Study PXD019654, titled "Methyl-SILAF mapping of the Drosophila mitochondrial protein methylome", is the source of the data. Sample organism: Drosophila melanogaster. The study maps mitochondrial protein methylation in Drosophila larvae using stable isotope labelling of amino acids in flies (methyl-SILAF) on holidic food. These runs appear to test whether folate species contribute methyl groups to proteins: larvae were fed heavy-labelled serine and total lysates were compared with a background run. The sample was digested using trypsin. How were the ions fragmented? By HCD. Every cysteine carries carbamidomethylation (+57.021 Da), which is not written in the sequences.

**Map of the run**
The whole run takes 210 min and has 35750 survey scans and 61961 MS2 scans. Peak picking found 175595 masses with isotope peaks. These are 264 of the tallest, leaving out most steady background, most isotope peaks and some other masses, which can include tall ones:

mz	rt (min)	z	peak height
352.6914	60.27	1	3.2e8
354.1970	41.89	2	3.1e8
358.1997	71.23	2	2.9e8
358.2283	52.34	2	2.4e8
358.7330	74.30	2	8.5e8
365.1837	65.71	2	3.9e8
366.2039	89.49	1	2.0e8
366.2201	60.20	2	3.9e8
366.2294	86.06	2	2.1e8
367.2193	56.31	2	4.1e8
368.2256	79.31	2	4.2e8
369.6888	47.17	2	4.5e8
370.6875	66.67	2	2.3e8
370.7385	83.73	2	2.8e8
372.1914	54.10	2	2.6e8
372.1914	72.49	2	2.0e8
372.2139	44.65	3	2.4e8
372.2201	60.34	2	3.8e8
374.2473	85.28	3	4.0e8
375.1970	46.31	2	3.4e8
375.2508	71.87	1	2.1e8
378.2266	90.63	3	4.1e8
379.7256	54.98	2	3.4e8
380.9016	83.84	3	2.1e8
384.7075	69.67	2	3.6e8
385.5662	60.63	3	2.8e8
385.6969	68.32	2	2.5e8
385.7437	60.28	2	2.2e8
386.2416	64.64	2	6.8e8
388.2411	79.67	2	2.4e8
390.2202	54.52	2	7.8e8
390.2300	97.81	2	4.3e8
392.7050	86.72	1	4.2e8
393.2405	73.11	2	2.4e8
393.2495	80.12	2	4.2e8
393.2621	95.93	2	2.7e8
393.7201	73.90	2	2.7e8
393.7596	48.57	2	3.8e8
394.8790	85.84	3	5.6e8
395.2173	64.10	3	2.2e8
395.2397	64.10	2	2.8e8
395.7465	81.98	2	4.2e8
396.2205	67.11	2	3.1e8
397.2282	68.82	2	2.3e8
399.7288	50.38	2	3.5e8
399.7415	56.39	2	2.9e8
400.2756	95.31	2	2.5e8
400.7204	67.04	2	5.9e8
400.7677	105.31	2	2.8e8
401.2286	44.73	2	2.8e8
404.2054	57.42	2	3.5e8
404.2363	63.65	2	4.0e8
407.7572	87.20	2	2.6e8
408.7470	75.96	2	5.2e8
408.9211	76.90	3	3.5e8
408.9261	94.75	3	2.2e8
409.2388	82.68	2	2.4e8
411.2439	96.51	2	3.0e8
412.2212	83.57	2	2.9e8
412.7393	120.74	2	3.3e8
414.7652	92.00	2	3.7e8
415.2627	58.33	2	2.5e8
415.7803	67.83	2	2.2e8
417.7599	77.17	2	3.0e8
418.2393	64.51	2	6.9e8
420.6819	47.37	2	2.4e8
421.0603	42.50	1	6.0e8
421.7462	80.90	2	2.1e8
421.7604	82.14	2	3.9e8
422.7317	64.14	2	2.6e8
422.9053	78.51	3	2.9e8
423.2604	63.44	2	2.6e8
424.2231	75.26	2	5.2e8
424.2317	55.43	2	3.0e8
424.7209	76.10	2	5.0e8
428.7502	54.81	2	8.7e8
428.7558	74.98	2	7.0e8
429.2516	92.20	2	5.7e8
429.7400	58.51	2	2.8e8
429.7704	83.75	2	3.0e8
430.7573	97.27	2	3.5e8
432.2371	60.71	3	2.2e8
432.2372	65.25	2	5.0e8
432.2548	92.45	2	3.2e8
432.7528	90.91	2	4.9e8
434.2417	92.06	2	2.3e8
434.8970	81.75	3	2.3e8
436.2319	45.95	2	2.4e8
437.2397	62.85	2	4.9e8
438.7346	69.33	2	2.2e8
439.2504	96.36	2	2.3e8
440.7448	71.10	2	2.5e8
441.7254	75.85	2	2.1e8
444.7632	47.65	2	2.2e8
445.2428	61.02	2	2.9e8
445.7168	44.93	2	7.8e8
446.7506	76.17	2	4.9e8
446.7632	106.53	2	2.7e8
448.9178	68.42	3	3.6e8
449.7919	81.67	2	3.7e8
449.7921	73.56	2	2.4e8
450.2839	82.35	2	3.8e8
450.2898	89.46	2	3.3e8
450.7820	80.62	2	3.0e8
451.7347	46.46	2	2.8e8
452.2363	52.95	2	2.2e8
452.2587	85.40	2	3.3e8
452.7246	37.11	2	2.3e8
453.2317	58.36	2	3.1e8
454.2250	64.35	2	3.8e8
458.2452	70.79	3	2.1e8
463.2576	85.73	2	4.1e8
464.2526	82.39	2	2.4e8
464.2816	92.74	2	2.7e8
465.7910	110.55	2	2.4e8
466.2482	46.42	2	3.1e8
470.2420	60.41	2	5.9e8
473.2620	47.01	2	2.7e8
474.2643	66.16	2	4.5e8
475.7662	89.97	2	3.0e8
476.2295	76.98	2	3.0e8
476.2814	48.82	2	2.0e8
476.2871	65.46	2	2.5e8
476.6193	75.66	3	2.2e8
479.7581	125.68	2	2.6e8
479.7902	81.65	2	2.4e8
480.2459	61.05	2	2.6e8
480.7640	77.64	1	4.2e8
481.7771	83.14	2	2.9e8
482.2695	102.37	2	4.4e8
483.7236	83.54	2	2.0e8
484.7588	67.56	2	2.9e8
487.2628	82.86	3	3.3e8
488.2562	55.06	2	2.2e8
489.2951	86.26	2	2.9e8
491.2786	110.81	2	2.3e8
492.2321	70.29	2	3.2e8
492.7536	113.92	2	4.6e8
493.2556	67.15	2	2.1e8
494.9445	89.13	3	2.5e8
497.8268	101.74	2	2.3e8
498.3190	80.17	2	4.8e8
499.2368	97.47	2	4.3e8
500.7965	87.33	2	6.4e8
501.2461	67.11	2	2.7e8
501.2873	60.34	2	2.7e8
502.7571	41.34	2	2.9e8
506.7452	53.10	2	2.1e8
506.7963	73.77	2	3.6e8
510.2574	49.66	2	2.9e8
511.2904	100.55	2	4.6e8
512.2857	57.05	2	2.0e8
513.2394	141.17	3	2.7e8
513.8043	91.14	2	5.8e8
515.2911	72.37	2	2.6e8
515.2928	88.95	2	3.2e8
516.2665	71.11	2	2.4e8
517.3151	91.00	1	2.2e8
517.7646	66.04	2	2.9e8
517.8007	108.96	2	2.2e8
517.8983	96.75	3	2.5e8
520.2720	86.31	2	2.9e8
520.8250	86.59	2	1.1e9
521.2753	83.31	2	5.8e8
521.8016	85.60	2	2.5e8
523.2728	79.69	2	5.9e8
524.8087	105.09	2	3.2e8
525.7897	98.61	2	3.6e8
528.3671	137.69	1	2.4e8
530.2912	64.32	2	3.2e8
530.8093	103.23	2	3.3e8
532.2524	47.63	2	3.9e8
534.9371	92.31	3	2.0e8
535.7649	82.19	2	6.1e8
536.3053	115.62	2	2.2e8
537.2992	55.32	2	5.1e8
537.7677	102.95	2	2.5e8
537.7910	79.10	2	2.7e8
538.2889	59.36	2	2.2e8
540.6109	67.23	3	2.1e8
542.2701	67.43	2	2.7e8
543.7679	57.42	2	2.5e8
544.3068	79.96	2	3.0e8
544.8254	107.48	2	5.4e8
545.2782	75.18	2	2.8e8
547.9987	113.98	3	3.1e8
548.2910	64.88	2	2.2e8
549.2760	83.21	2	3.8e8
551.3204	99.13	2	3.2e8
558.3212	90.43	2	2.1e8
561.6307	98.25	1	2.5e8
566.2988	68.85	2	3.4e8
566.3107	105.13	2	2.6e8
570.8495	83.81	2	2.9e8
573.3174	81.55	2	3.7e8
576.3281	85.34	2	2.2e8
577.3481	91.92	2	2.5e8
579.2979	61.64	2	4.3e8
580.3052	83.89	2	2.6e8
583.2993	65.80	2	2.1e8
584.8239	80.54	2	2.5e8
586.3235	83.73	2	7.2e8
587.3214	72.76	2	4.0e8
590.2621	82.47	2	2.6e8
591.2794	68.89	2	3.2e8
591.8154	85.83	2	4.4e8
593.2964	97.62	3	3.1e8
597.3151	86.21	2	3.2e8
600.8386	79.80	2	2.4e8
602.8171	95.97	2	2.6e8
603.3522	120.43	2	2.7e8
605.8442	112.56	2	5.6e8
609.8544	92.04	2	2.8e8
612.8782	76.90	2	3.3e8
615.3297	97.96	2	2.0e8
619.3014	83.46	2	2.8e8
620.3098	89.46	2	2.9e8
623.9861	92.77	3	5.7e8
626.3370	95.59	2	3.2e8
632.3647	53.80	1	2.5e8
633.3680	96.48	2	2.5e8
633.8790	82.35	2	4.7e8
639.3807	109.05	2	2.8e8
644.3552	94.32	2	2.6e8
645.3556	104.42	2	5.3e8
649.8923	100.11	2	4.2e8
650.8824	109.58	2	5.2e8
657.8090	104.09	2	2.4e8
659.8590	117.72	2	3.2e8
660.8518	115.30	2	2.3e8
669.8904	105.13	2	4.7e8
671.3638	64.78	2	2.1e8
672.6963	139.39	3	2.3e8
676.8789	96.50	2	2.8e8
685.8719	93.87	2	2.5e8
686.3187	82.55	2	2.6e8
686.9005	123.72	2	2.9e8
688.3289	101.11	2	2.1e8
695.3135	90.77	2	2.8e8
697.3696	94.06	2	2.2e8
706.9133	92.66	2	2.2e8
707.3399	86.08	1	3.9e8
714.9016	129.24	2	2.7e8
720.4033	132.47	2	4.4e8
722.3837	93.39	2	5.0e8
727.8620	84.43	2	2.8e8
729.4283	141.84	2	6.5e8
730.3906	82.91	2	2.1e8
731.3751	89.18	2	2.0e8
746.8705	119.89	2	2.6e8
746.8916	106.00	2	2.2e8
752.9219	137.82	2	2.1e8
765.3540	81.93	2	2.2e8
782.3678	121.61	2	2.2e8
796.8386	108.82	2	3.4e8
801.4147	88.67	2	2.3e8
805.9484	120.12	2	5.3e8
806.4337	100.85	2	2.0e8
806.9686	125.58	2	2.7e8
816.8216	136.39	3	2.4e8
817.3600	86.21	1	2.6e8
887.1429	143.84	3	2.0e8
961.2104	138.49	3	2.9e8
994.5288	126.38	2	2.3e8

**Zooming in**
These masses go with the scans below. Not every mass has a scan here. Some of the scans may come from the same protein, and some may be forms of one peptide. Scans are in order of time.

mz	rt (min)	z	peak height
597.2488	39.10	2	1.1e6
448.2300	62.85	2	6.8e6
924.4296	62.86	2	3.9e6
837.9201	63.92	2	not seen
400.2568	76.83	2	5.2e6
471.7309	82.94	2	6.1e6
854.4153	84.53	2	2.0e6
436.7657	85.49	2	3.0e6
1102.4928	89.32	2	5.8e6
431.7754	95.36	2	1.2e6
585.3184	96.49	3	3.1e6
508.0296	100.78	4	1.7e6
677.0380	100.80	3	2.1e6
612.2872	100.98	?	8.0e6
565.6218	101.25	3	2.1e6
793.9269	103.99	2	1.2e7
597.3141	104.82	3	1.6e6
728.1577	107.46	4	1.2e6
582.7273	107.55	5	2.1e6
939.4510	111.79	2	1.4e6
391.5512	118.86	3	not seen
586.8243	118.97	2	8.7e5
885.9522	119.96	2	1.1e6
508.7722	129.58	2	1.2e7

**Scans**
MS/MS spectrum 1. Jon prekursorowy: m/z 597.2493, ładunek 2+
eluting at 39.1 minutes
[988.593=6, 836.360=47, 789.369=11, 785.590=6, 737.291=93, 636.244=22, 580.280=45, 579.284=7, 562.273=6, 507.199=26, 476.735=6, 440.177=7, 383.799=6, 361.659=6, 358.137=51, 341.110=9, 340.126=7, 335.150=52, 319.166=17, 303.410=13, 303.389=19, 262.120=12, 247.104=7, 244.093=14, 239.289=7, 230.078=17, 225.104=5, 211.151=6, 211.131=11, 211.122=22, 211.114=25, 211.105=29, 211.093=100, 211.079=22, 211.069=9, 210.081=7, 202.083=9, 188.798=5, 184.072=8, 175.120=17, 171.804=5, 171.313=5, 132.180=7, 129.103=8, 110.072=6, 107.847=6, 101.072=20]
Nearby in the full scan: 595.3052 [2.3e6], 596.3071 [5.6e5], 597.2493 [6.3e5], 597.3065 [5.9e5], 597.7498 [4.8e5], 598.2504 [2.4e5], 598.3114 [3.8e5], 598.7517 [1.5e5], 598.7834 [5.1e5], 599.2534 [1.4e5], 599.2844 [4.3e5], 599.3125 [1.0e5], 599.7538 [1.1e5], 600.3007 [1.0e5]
Peak assignments:
* 737.291 = y(6)
* 335.150 = y(2)
* 358.137 = b(3)
* 836.360 = y(7)
* 507.199 = y(4)
* 636.244 = y(5)
* 101.072 = immonium Q
* 175.120 = y(1)
* 230.078 = b(2)
* 244.093 = int(DQ)
* 202.083 = a(2)
* 341.110 = b(3)-NH3
* 340.126 = b(3)-H2O
* 440.177 = b(4)-NH3
What it could be:
- NDQVTEGDCR (confident, 99%)
Protein: Glutamyl-tRNA(Gln) amidotransferase subunit C, mitochondrial (GatC, Q86BL4)

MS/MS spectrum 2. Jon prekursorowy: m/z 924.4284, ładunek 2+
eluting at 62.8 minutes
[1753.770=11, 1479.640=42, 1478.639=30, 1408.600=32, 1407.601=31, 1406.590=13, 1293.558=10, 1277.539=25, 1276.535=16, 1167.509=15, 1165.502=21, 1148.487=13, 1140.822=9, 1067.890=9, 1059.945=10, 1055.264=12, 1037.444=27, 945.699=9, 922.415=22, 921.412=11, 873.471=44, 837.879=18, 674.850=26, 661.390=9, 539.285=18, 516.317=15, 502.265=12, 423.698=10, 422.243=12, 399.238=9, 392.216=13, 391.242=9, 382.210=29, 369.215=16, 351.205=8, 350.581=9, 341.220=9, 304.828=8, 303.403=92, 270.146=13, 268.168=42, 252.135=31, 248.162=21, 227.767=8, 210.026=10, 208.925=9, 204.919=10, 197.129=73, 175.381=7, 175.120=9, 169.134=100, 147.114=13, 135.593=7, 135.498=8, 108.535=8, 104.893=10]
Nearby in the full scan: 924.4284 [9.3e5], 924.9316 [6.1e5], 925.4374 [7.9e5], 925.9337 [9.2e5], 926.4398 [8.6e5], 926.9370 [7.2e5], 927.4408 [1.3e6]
Peak assignments: no assignments
What it could be: unassigned

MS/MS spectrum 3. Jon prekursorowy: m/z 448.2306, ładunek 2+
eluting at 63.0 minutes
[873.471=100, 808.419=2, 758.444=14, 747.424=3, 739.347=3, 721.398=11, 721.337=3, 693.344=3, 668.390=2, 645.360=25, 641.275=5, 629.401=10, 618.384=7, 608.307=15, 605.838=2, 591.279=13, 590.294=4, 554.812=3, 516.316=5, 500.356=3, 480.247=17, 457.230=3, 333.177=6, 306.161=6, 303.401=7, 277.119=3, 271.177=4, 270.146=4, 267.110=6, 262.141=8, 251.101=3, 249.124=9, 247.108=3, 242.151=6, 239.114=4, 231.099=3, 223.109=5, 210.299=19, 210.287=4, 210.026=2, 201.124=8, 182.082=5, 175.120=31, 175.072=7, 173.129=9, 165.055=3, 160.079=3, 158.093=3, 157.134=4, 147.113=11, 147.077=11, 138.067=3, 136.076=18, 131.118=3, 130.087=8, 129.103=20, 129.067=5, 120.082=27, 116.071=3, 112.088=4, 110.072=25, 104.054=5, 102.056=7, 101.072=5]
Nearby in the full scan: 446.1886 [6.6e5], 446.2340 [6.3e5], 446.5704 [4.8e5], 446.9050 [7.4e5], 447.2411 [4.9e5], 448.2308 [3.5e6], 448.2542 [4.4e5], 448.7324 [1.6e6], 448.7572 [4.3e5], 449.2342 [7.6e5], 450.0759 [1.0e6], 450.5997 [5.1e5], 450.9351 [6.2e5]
Peak assignments:
* 120.082 = immonium F
* 129.103 = y(1)-H2O
* 480.247 = y(4)
* 608.307 = y(5)
* 591.279 = y(5)-NH3
* 147.077 = a(2)
* 147.113 = y(1)
* 721.398 = y(6)
* 262.141 = y(2)
* 130.087 = y(1)-NH3
* 175.072 = b(2)
* 333.177 = y(3)
* 101.072 = immonium Q
* 270.146 = b(3)-H2O
* 590.294 = y(5)-H2O
* 808.419 = y(7)
What it could be:
- SSIQFADK (confident, 99%)
Protein: Glutamyl-tRNA(Gln) amidotransferase subunit C, mitochondrial (GatC, Q86BL4)

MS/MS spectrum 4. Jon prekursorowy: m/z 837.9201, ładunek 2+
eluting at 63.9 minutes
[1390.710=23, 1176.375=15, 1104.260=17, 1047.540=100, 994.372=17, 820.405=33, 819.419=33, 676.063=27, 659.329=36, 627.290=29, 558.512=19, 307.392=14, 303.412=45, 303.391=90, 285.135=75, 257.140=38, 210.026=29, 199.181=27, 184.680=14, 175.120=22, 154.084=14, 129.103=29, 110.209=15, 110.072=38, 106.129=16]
Peak assignments:
* 1047.540 = y(8)
* 285.135 = b(2)
* 257.140 = a(2)
* 110.072 = immonium H
* 659.329 = y(5)
* 627.290 = b(5)
* 175.120 = y(1)
What it could be:
- HFINDPYKPYHSR isolated at M+1 (fairly confident, 85%)
Protein: Large ribosomal subunit protein bL35m (mRpL35, Q8MS27)

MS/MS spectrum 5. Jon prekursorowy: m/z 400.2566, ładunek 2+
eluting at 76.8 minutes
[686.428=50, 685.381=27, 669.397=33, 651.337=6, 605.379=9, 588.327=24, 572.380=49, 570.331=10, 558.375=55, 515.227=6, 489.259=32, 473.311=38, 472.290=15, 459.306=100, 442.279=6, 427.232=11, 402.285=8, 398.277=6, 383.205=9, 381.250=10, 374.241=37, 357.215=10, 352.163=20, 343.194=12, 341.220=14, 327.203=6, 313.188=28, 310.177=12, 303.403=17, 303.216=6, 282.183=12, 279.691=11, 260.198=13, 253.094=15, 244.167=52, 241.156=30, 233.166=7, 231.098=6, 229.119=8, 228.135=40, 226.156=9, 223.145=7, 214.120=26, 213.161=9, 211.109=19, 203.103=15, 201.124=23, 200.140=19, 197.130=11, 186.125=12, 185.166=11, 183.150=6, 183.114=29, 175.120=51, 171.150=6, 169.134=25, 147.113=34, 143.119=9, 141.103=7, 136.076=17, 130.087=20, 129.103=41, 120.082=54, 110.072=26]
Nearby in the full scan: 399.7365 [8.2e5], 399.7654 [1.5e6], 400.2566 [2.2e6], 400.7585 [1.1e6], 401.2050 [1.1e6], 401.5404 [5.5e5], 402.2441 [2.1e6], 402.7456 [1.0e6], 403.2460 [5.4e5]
Peak assignments:
* 686.428 = y(6)
* 572.380 = y(5)
* 129.103 = y(1)-H2O
* 228.135 = b(2)
* 473.311 = y(4)
* 374.241 = y(3)
* 147.113 = y(1)
* 669.397 = y(6)-NH3
* 313.188 = int(NVV)
* 130.087 = y(1)-NH3
* 211.109 = b(2)-NH3
* 200.140 = a(2)
* 260.198 = y(2)
* 310.177 = b(3)-NH3
* 427.232 = int(NVVN)
* 357.215 = y(3)-NH3
* 327.203 = b(3)
What it could be:
- LNVVNIK (confident, 99%)
Protein: Transmembrane GTPase Marf (Marf, Q7YU24)

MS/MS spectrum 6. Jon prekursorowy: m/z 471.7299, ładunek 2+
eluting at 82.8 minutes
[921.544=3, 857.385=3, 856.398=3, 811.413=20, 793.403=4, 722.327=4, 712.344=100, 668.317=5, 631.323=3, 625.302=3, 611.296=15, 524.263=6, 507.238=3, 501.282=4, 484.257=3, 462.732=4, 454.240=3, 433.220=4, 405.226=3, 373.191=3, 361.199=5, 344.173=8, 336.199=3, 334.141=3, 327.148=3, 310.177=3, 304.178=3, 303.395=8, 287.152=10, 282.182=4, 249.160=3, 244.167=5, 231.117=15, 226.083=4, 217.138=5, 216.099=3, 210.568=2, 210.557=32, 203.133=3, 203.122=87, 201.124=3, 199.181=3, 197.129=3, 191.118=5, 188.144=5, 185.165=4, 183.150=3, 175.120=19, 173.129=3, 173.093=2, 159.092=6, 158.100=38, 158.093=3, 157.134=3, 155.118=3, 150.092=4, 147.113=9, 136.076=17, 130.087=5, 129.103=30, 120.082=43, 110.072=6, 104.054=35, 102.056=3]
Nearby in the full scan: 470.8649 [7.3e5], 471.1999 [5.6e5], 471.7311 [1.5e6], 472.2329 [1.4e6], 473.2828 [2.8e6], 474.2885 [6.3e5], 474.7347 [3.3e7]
Peak assignments:
* 712.344 = y(5)
* 203.122 = a(2)
* 104.054 = immonium M
* 811.413 = y(6)
* 175.120 = y(1)
* 136.076 = immonium Y
* 231.117 = b(2)
* 611.296 = y(4)
* 344.173 = y(2)-NH3
* 524.263 = y(3)
* 159.092 = immonium W
* 361.199 = y(2)
* 793.403 = y(6)-H2O
* 158.093 = y(1)-NH3
* 173.129 = int(VT-CO)
* 507.238 = y(3)-NH3
* 201.124 = int(VT)
What it could be:
- MVTSYWR (confident, 99%)
Protein: Large ribosomal subunit protein bL35m (mRpL35, Q8MS27)

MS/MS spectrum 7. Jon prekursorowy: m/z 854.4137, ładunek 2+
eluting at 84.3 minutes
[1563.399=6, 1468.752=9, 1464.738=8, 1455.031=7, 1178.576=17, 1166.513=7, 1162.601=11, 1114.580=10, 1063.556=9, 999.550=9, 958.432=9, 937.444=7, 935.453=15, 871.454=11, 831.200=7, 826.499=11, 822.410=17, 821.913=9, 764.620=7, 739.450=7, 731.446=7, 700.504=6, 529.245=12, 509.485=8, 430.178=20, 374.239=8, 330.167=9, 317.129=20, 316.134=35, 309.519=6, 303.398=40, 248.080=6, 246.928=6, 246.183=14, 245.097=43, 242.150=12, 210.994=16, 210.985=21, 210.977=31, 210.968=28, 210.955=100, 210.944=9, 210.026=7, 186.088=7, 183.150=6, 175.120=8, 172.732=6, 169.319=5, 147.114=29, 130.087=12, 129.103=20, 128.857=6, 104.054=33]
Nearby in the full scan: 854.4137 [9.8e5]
Peak assignments: no assignments
What it could be: no reliable match

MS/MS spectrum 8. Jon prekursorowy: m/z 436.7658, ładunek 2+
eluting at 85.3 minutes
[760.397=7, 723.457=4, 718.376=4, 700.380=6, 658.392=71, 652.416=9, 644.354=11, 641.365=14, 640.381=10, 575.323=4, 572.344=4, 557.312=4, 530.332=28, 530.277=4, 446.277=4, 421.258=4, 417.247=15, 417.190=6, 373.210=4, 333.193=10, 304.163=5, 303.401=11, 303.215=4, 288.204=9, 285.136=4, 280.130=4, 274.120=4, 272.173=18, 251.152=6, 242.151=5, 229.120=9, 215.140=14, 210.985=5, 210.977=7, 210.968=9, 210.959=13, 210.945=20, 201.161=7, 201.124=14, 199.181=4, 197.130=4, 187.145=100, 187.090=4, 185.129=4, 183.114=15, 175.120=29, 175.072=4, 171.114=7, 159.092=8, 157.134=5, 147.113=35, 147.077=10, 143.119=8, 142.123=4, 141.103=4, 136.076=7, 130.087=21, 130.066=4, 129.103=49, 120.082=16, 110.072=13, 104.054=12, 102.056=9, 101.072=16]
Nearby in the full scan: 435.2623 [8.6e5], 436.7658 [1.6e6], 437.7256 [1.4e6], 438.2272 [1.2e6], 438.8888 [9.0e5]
Peak assignments:
* 187.145 = a(2)
* 658.392 = y(5)
* 175.120 = y(1)
* 530.332 = y(4)
* 101.072 = immonium Q
* 417.247 = y(3)
* 215.140 = b(2)
* 641.365 = y(5)-NH3
* 640.381 = y(5)-H2O
* 102.056 = immonium E
* 304.163 = y(2)
* 197.130 = b(2)-H2O
What it could be:
- TIQLLER (leaning, 75%)
- TLQIIER (doubtful, 20%)
Leucine and isoleucine cannot be told apart here.
Protein: Glutamyl-tRNA(Gln) amidotransferase subunit C, mitochondrial (GatC, Q86BL4)

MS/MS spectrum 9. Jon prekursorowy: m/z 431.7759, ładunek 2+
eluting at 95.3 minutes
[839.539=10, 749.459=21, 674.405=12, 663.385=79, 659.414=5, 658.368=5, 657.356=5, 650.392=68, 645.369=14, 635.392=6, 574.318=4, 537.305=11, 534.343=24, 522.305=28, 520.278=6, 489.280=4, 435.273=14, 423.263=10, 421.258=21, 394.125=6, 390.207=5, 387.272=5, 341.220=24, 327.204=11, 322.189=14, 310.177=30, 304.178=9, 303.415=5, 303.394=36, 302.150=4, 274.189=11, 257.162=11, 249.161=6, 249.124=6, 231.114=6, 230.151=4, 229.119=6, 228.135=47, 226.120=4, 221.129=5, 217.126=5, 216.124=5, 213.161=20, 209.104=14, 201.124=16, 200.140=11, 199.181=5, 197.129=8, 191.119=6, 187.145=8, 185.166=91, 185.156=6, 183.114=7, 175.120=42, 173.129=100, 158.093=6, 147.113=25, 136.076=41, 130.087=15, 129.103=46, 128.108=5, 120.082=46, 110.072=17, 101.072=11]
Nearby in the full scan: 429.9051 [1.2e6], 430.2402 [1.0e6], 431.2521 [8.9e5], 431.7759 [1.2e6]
Peak assignments:
* 185.166 = a(2)
* 650.392 = y(5)
* 129.103 = y(1)-H2O
* 136.076 = immonium Y
* 310.177 = y(2)
* 147.113 = y(1)
* 341.220 = int(LNI)
* 749.459 = y(6)
* 213.161 = b(2)
* 130.087 = y(1)-NH3
* 537.305 = y(4)
* 327.204 = int(VLN)
* 423.263 = y(3)
* 520.278 = y(4)-NH3
What it could be:
- LVLNIYK (confident, 99%)
Protein: Transmembrane GTPase Marf (Marf, Q7YU24)

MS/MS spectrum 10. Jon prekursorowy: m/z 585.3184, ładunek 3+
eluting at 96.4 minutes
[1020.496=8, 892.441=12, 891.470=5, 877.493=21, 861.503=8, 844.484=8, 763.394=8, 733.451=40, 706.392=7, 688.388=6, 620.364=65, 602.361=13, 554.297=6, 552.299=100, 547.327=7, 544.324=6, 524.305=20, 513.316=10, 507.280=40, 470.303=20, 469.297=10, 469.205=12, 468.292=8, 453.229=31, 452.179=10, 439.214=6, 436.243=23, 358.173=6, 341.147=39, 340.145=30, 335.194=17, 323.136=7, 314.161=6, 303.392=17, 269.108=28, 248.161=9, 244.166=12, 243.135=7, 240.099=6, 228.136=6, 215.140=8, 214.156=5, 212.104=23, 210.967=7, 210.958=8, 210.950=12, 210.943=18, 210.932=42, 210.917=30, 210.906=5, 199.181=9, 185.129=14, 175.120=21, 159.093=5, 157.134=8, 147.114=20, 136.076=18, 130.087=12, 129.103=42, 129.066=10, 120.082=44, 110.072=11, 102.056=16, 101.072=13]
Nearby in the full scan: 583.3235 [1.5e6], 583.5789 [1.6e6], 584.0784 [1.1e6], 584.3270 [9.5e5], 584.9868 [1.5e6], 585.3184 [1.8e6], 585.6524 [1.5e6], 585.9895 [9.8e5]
Peak assignments:
* 552.299 = b(5)
* 620.364 = y(6)
* 129.103 = y(1)-H2O
* 507.280 = y(5)
* 733.451 = y(7)
* 341.147 = int(PNE)
* 453.229 = b(4)
* 340.145 = b(3)
* 269.108 = b(2)
* 212.104 = int(PN)
* 436.243 = y(4)
* 524.305 = a(5)
* 147.114 = y(1)
* 335.194 = y(3)
* 102.056 = immonium E
* 185.129 = int(AL)
* 101.072 = immonium Q
* 469.205 = int(PNEQ)
* 892.441 = b(8)
* 130.087 = y(1)-NH3
* 110.072 = immonium H
* 248.161 = y(2)
* 1020.496 = b(9)
* 157.134 = int(AL-CO)
* 861.503 = y(8)
* 763.394 = b(7)
* 844.484 = y(8)-NH3
* 323.136 = int(PNE-H2O)
* 159.093 = y(3)-H2O 2+
What it could be:
- MHALVPNEQLLATSTK isolated at M+1 (confident, 99%)
Protein: Transmembrane GTPase Marf (Marf, Q7YU24)

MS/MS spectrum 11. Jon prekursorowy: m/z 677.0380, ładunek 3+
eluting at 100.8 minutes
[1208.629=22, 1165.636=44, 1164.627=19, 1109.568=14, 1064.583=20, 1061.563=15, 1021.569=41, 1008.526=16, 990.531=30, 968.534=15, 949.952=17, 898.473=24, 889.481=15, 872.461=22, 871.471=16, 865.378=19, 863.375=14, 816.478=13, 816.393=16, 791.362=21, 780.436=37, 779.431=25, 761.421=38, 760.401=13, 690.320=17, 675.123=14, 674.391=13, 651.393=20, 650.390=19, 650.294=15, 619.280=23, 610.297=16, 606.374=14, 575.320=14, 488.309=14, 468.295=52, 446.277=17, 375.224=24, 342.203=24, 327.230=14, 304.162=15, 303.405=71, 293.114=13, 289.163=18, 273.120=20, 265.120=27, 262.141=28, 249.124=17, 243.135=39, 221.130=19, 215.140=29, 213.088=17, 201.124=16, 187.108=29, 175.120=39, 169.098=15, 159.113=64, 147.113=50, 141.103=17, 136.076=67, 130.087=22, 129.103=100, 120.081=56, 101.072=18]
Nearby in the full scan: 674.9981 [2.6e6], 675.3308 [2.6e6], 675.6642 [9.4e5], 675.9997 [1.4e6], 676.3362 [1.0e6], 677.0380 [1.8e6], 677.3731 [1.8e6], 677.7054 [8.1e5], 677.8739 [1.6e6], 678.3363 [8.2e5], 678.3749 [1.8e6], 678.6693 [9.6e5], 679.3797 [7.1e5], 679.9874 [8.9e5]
Peak assignments:
* 129.103 = y(1)-H2O
* 120.081 = immonium F
* 147.113 = y(1)
* 1021.569 = b(9)-H2O
* 761.421 = y(6)
* 990.531 = y(8)
* 262.141 = y(2)
* 342.203 = int(LLD)
* 375.224 = y(3)
* 130.087 = y(1)-NH3
* 872.461 = y(7)-NH3
* 101.072 = immonium Q
* 871.471 = y(7)-H2O
* 1061.563 = y(9)
* 889.481 = y(7)
* 968.534 = b(8)
* 488.309 = y(4)
* 606.374 = b(5)
* 674.391 = y(5)
What it could be:
- LKQHVFTNATQSWLLDK (confident, 99%)
Protein: Large ribosomal subunit protein bL35m (mRpL35, Q8MS27)

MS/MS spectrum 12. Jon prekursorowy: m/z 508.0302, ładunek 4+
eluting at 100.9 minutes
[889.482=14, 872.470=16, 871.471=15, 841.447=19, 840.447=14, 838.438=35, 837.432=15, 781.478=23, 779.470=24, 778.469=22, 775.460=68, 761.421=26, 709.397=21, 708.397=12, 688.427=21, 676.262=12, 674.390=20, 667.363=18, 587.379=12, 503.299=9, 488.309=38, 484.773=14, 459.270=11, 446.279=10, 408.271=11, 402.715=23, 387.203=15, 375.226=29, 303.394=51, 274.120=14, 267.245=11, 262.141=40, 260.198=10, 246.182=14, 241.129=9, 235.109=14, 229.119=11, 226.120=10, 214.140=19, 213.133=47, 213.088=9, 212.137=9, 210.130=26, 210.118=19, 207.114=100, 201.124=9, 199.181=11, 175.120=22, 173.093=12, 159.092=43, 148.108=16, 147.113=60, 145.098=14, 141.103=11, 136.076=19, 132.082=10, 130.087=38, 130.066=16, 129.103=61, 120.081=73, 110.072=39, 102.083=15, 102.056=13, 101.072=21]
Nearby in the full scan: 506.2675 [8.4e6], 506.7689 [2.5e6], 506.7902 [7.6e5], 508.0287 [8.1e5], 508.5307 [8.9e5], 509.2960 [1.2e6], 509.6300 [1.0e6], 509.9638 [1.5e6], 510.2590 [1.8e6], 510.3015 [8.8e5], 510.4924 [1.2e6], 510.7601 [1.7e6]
Same neutral mass as scan 11, at another charge and at about the same time. Recurring here: scan 11's y(1), y(2), y(3), y(4), y(5), y(6) and y(7).
Peak assignments:
* 120.081 = immonium F
* 129.103 = y(1)-H2O
* 147.113 = y(1)
* 159.092 = immonium W
* 262.141 = y(2)
* 110.072 = immonium H
* 488.309 = y(4)
* 130.087 = y(1)-NH3
* 375.226 = y(3)
* 761.421 = y(6)
* 101.072 = immonium Q
* 674.390 = y(5)
* 872.470 = y(7)-H2O iso1
* 871.471 = y(7)-H2O
* 387.203 = int(SWL)
* 889.482 = y(7)
* 484.773 = b(8) 2+
What it could be:
- LKQHVFTNATQSWLLDK (confident, 99%)
Protein: Large ribosomal subunit protein bL35m (mRpL35, Q8MS27)

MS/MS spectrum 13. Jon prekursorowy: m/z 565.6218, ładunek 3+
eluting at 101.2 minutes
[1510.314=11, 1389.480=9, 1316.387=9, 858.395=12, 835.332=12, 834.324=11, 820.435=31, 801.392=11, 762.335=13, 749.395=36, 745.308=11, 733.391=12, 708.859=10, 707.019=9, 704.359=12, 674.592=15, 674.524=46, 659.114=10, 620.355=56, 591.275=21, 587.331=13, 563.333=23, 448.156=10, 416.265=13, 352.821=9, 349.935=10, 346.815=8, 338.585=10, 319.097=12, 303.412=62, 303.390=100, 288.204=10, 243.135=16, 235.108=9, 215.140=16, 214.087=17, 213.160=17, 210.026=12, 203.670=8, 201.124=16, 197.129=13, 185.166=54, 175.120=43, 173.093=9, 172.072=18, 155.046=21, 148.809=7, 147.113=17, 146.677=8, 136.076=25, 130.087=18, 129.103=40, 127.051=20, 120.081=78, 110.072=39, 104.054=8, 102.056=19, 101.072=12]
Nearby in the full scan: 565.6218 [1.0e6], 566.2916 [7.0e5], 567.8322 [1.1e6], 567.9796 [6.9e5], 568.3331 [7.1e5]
Peak assignments:
* 120.081 = immonium F
* 620.355 = y(5)
* 175.120 = y(1)
* 110.072 = immonium H
* 749.395 = y(6)
* 820.435 = y(7)
* 563.333 = y(4)
* 591.275 = int(PPHMGA)
* 155.046 = b(2)-NH3
* 102.056 = immonium E
* 172.072 = b(2)
* 416.265 = y(3)
* 762.335 = b(8)
* 858.395 = b(9)-NH3
* 101.072 = immonium Q
* 745.308 = b(8)-NH3
* 288.204 = y(2)
* 104.054 = immonium M
What it could be:
- GNPPHMGAIAEGFQIR (confident, 99%)
Protein: Transmembrane GTPase Marf (Marf, Q7YU24)

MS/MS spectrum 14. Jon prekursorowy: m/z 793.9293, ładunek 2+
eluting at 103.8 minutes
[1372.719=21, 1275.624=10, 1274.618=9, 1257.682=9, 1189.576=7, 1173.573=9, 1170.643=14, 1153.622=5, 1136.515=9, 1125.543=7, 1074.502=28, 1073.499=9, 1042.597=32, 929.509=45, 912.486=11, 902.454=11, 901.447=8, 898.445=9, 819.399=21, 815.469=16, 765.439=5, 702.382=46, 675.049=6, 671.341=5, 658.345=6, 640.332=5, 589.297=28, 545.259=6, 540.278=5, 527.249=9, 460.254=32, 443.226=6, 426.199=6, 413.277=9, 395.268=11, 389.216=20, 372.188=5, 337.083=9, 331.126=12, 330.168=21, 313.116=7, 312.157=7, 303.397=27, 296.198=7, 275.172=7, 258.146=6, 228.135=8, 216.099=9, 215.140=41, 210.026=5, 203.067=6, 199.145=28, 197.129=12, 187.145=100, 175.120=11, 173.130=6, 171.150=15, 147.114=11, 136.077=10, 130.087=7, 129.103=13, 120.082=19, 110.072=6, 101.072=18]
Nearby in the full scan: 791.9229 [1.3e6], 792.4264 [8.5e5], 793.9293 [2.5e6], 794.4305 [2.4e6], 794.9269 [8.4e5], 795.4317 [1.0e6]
Peak assignments:
* 187.145 = a(2)
* 702.382 = y(6)
* 929.509 = y(8)
* 215.140 = b(2)
* 1042.597 = y(9)
* 460.254 = y(4)
* 589.297 = y(5)
* 1372.719 = y(12)
* 330.168 = b(3)
* 389.216 = y(3)
* 101.072 = immonium Q
* 815.469 = y(7)
* 1170.643 = y(10)
* 129.103 = y(1)-H2O
* 197.129 = b(2)-H2O
* 331.126 = int(DSQ)
* 147.114 = y(1)
* 912.486 = y(8)-NH3
* 527.249 = b(5)-H2O
* 216.099 = int(SQ)
* 1257.682 = y(11)
* 228.135 = int(LN)
* 130.087 = y(1)-NH3
* 275.172 = y(2)
* 313.116 = int(DSQ-H2O)
* 312.157 = b(3)-H2O
* 545.259 = b(5)
* 203.067 = int(DS)
* 658.345 = b(6)
* 258.146 = y(2)-NH3
* 443.226 = y(4)-NH3
* 640.332 = b(6)-H2O
* 372.188 = y(3)-NH3
* 1153.622 = y(10)-NH3
What it could be:
- TLDSQLNILEANQK (confident, 99%)
Protein: Transmembrane GTPase Marf (Marf, Q7YU24)

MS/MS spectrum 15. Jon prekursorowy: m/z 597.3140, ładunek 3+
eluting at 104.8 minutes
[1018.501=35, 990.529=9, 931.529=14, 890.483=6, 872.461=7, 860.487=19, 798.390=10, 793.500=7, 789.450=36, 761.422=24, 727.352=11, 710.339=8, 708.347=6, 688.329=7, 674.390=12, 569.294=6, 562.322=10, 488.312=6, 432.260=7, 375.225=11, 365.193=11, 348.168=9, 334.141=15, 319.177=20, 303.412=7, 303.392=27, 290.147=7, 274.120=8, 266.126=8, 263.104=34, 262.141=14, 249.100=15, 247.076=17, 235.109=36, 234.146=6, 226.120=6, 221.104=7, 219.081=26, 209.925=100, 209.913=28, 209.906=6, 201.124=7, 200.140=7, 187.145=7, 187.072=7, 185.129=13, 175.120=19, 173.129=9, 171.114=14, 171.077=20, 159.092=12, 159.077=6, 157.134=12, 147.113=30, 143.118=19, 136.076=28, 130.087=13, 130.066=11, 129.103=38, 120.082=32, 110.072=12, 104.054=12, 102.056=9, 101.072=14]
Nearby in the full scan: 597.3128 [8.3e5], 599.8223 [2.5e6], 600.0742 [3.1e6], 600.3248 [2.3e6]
Peak assignments:
* 129.103 = y(1)-H2O
* 120.082 = immonium F
* 147.113 = y(1)
* 761.422 = y(6)
* 249.100 = b(2)-NH3
* 101.072 = a(1)
* 262.141 = y(2)
* 130.087 = y(1)-NH3
* 159.092 = immonium W
* 674.390 = y(5)
* 110.072 = immonium H
* 375.225 = y(3)
* 365.193 = b(3)
* 727.352 = b(6)
* 798.390 = b(7)
* 990.529 = y(8)
* 348.168 = b(3)-NH3
* 266.126 = b(2)
* 872.461 = y(7)-NH3
* 488.312 = y(4)
What it could be:
- QHVFTNATQSWLLDK isolated at M+2 (confident, 99%)
Protein: Large ribosomal subunit protein bL35m (mRpL35, Q8MS27)

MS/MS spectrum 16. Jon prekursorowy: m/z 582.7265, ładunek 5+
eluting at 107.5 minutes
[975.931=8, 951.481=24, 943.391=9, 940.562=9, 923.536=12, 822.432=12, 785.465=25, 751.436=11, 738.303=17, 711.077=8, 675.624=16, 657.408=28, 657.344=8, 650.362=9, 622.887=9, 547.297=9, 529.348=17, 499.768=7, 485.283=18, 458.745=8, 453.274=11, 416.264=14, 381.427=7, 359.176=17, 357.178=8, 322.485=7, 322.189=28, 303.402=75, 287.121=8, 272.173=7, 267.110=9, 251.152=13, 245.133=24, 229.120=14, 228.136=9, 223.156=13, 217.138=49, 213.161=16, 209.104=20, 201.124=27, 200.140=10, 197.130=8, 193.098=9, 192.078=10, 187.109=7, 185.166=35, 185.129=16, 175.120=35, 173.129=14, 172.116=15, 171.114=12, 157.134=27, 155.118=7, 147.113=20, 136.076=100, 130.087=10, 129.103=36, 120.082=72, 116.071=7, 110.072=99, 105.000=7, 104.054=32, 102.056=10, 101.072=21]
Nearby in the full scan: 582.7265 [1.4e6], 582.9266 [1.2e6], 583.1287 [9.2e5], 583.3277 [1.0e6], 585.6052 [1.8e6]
Peak assignments:
* 136.076 = immonium Y
* 110.072 = immonium H
* 175.120 = y(1)
* 322.189 = b(3)
* 657.408 = y(5)
* 157.134 = a(2)
* 785.465 = y(6)
* 101.072 = immonium Q
* 529.348 = y(4)
* 185.129 = b(2)
* 416.264 = y(3)
* 102.056 = immonium E
* 650.362 = b(6)
What it could be:
- IAHINTEHVRPLYTVLEHQQLQLR isolated at M+1 (fairly confident, 90%)
Protein: Glutamyl-tRNA(Gln) amidotransferase subunit C, mitochondrial (GatC, Q86BL4)

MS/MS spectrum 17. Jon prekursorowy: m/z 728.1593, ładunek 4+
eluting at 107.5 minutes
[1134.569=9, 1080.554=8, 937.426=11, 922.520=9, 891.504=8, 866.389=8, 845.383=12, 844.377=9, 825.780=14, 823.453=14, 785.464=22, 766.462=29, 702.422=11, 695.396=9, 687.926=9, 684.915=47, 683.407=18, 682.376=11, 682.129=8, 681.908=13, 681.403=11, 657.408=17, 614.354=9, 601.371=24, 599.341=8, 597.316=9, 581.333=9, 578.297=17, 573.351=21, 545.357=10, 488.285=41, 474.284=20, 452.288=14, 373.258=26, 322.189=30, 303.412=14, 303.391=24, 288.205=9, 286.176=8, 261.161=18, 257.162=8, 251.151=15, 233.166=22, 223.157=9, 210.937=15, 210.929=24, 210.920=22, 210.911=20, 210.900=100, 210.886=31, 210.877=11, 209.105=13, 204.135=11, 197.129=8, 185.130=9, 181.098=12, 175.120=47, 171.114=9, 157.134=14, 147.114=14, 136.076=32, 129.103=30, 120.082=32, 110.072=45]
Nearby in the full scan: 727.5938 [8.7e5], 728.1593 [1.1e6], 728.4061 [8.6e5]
Peak assignments:
* 175.120 = y(1)
* 110.072 = immonium H
* 136.076 = immonium Y
* 322.189 = b(3)
* 785.464 = y(6)
* 657.408 = y(5)
* 157.134 = a(2)
* 823.453 = b(14) 2+
* 185.130 = b(2)
* 922.520 = y(7)
* 288.205 = y(2)
What it could be:
- IAHINTEHVRPLYTVLEHQQLQLR isolated at M+1 (fairly confident, 90%)
Protein: Glutamyl-tRNA(Gln) amidotransferase subunit C, mitochondrial (GatC, Q86BL4)

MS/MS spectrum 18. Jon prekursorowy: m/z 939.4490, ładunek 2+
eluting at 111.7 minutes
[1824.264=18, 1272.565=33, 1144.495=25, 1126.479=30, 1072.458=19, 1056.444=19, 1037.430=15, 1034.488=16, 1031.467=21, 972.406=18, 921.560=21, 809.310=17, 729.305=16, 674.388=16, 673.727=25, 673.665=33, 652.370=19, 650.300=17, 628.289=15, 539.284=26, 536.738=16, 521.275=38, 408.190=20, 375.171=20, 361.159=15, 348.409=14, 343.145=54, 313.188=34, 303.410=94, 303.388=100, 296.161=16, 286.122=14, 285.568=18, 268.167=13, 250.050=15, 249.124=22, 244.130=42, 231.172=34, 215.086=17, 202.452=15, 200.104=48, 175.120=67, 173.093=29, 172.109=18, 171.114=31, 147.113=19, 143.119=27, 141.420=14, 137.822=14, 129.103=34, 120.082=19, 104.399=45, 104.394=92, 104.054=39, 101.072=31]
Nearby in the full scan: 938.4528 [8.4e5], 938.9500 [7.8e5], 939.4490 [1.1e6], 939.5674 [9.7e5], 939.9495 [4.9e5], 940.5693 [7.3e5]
Peak assignments: no assignments
What it could be: unassigned

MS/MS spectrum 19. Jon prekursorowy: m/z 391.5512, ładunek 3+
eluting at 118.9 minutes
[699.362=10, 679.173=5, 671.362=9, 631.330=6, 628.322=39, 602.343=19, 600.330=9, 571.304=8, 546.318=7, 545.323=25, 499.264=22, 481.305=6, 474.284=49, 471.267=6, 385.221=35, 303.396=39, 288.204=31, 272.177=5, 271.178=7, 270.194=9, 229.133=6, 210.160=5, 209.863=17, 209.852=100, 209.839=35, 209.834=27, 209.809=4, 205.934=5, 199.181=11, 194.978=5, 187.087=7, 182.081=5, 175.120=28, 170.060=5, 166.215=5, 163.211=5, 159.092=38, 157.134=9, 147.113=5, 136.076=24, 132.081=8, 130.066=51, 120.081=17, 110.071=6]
Peak assignments:
* 474.284 = y(3)
* 628.322 = b(5)
* 159.092 = immonium W
* 385.221 = b(3)
* 288.204 = y(2)
* 175.120 = y(1)
* 545.323 = y(4)
* 602.343 = y(5)
* 699.362 = b(6)
* 671.362 = a(6)
* 270.194 = b(2)
* 600.330 = a(5)
* 571.304 = b(4)
* 271.178 = y(2)-NH3
* 229.133 = y(3)-NH3 2+
What it could be:
- RLDWGAWIR (confident, 99%)
Protein: Large ribosomal subunit protein bL35m (mRpL35, Q8MS27)

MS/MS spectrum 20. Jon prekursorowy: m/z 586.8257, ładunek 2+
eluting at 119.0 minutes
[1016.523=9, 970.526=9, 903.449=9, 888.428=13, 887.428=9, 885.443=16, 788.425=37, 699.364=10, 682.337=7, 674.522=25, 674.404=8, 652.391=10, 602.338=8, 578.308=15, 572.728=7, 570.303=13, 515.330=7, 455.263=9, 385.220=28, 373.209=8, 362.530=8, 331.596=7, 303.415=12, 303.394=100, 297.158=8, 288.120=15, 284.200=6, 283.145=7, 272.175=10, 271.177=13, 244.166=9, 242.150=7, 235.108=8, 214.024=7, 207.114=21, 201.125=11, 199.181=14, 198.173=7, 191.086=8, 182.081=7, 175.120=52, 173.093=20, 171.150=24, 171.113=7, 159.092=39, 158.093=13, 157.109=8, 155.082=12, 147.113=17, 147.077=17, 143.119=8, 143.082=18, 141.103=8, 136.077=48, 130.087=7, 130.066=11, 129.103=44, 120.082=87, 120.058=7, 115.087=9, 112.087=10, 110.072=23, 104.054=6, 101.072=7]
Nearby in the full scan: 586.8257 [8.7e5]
Same neutral mass as scan 19, in a different charge state and at about the same time. Recurring here: that scan's b(3), b(6), y(1) and y(5).
Peak assignments:
* 175.120 = y(1)
* 159.092 = immonium W
* 788.425 = y(6)
* 385.220 = b(3)
* 885.443 = b(7)
* 578.308 = prec-NH3 2+
* 158.093 = y(1)-NH3
* 271.177 = y(2)-NH3
* 699.364 = b(6)
* 112.087 = immonium R-NH3
* 1016.523 = y(8)
* 903.449 = y(7)
* 602.338 = y(5)
* 157.109 = y(1)-H2O
* 682.337 = b(6)-NH3
What it could be:
- RLDWGAWIR (fairly confident, 90%)
Protein: Large ribosomal subunit protein bL35m (mRpL35, Q8MS27)

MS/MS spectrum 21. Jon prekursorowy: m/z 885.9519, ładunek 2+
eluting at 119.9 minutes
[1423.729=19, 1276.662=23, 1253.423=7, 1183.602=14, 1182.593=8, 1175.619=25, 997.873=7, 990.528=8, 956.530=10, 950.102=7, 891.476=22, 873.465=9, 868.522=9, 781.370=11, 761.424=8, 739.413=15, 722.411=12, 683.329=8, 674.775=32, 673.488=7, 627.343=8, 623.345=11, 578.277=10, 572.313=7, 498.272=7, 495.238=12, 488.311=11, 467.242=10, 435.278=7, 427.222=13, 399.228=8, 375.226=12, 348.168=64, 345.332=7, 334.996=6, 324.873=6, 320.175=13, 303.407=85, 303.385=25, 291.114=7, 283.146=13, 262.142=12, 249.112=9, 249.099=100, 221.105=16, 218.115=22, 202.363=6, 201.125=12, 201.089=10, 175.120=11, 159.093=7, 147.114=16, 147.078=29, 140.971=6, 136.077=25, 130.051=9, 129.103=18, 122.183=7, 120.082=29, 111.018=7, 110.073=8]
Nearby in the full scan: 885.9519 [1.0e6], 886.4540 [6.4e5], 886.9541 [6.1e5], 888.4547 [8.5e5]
Relative to scan 12, this peptide measures about 258.20 Da lighter. Shared peaks include that scan's y(1), y(2), y(3), y(4) and y(6).
Peak assignments:
* 249.099 = b(2)
* 348.168 = b(3)
* 120.082 = immonium F
* 1175.619 = y(10)
* 1276.662 = y(11)
* 1423.729 = y(12)
* 129.103 = y(1)-H2O
* 147.114 = y(1)
* 221.105 = a(2)
* 320.175 = a(3)
* 495.238 = b(4)
* 262.142 = y(2)
* 375.226 = y(3)
* 488.311 = y(4)
* 781.370 = b(7)
* 578.277 = b(5)-H2O
* 467.242 = a(4)
* 990.528 = y(8)
* 761.424 = y(6)
* 110.073 = immonium H
* 159.093 = immonium W
What it could be:
- [Gln->pyro-Glu]-QHVFTNATQSWLLDK (confident, 99%)
Protein: Large ribosomal subunit protein bL35m (mRpL35, Q8MS27)

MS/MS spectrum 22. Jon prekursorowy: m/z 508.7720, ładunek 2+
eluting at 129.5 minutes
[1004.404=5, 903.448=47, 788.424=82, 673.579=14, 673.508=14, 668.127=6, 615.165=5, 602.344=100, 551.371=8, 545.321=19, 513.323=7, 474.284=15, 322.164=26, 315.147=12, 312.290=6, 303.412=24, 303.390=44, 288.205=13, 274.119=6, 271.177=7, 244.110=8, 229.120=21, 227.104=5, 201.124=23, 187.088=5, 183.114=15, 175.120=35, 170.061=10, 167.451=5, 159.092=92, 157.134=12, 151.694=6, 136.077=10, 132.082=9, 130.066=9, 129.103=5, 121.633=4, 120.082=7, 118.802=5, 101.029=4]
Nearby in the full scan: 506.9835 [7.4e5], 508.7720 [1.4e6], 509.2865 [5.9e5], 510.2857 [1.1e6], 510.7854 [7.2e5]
Against scan 19, the neutral mass is about 156.10 Da lighter. The peaks in common include scan 19's y(1), y(2), y(3), y(4) and y(5). Moved by the same mass: that scan's b(3) to 229.120 (b(2) here).
Peak assignments:
* 602.344 = y(5)
* 159.092 = immonium W
* 788.424 = y(6)
* 903.448 = y(7)
* 175.120 = y(1)
* 201.124 = a(2)
* 229.120 = b(2)
* 545.321 = y(4)
* 474.284 = y(3)
* 288.205 = y(2)
* 315.147 = int(WGA)
* 244.110 = int(WG)
* 271.177 = y(2)-NH3
What it could be:
- LDWGAWIR (confident, 99%)
Protein: Large ribosomal subunit protein bL35m (mRpL35, Q8MS27)

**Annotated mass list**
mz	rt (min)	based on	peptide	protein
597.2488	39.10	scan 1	NDQVTEGDCR	GatC
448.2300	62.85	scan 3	SSIQFADK	GatC
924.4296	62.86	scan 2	no label	-
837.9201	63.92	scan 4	HFINDPYKPYHSR isolated at M+1	mRpL35
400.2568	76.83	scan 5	LNVVNIK	Marf
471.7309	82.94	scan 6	MVTSYWR	mRpL35
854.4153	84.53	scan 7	no label	-
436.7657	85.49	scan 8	TIQLLER (I or L uncertain)	GatC
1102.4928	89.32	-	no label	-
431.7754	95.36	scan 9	LVLNIYK	Marf
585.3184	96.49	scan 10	MHALVPNEQLLATSTK isolated at M+1	Marf
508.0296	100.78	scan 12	LKQHVFTNATQSWLLDK	mRpL35
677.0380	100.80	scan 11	LKQHVFTNATQSWLLDK	mRpL35
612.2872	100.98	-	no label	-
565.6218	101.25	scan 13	GNPPHMGAIAEGFQIR	Marf
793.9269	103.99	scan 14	TLDSQLNILEANQK	Marf
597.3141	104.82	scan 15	QHVFTNATQSWLLDK isolated at M+2	mRpL35
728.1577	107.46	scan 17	IAHINTEHVRPLYTVLEHQQLQLR isolated at M+1	GatC
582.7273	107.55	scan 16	IAHINTEHVRPLYTVLEHQQLQLR isolated at M+1	GatC
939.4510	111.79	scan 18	no label	-
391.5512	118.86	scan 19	RLDWGAWIR	mRpL35
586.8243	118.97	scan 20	RLDWGAWIR	mRpL35
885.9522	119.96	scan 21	[Gln->pyro-Glu]-QHVFTNATQSWLLDK	mRpL35
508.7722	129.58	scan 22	LDWGAWIR	mRpL35

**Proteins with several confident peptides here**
- Scans 1, 3, 8, 16 and 17: 4 peptides of Glutamyl-tRNA(Gln) amidotransferase subunit C, mitochondrial (GatC, Q86BL4). These scans cover residues 58-64 and 81-122 of its 148 residues.
- Scans 4, 6, 11, 12, 15, 19, 20, 21 and 22: 6 peptides of Large ribosomal subunit protein bL35m (mRpL35, Q8MS27). These scans cover residues 98-106, 126-149 and 153-165 of its 178 residues.
- Scans 5, 9, 10, 13 and 14: 5 peptides of Transmembrane GTPase Marf (Marf, Q7YU24). These scans cover residues 196-202, 359-374, 497-503, 541-556 and 770-783 of its 810 residues.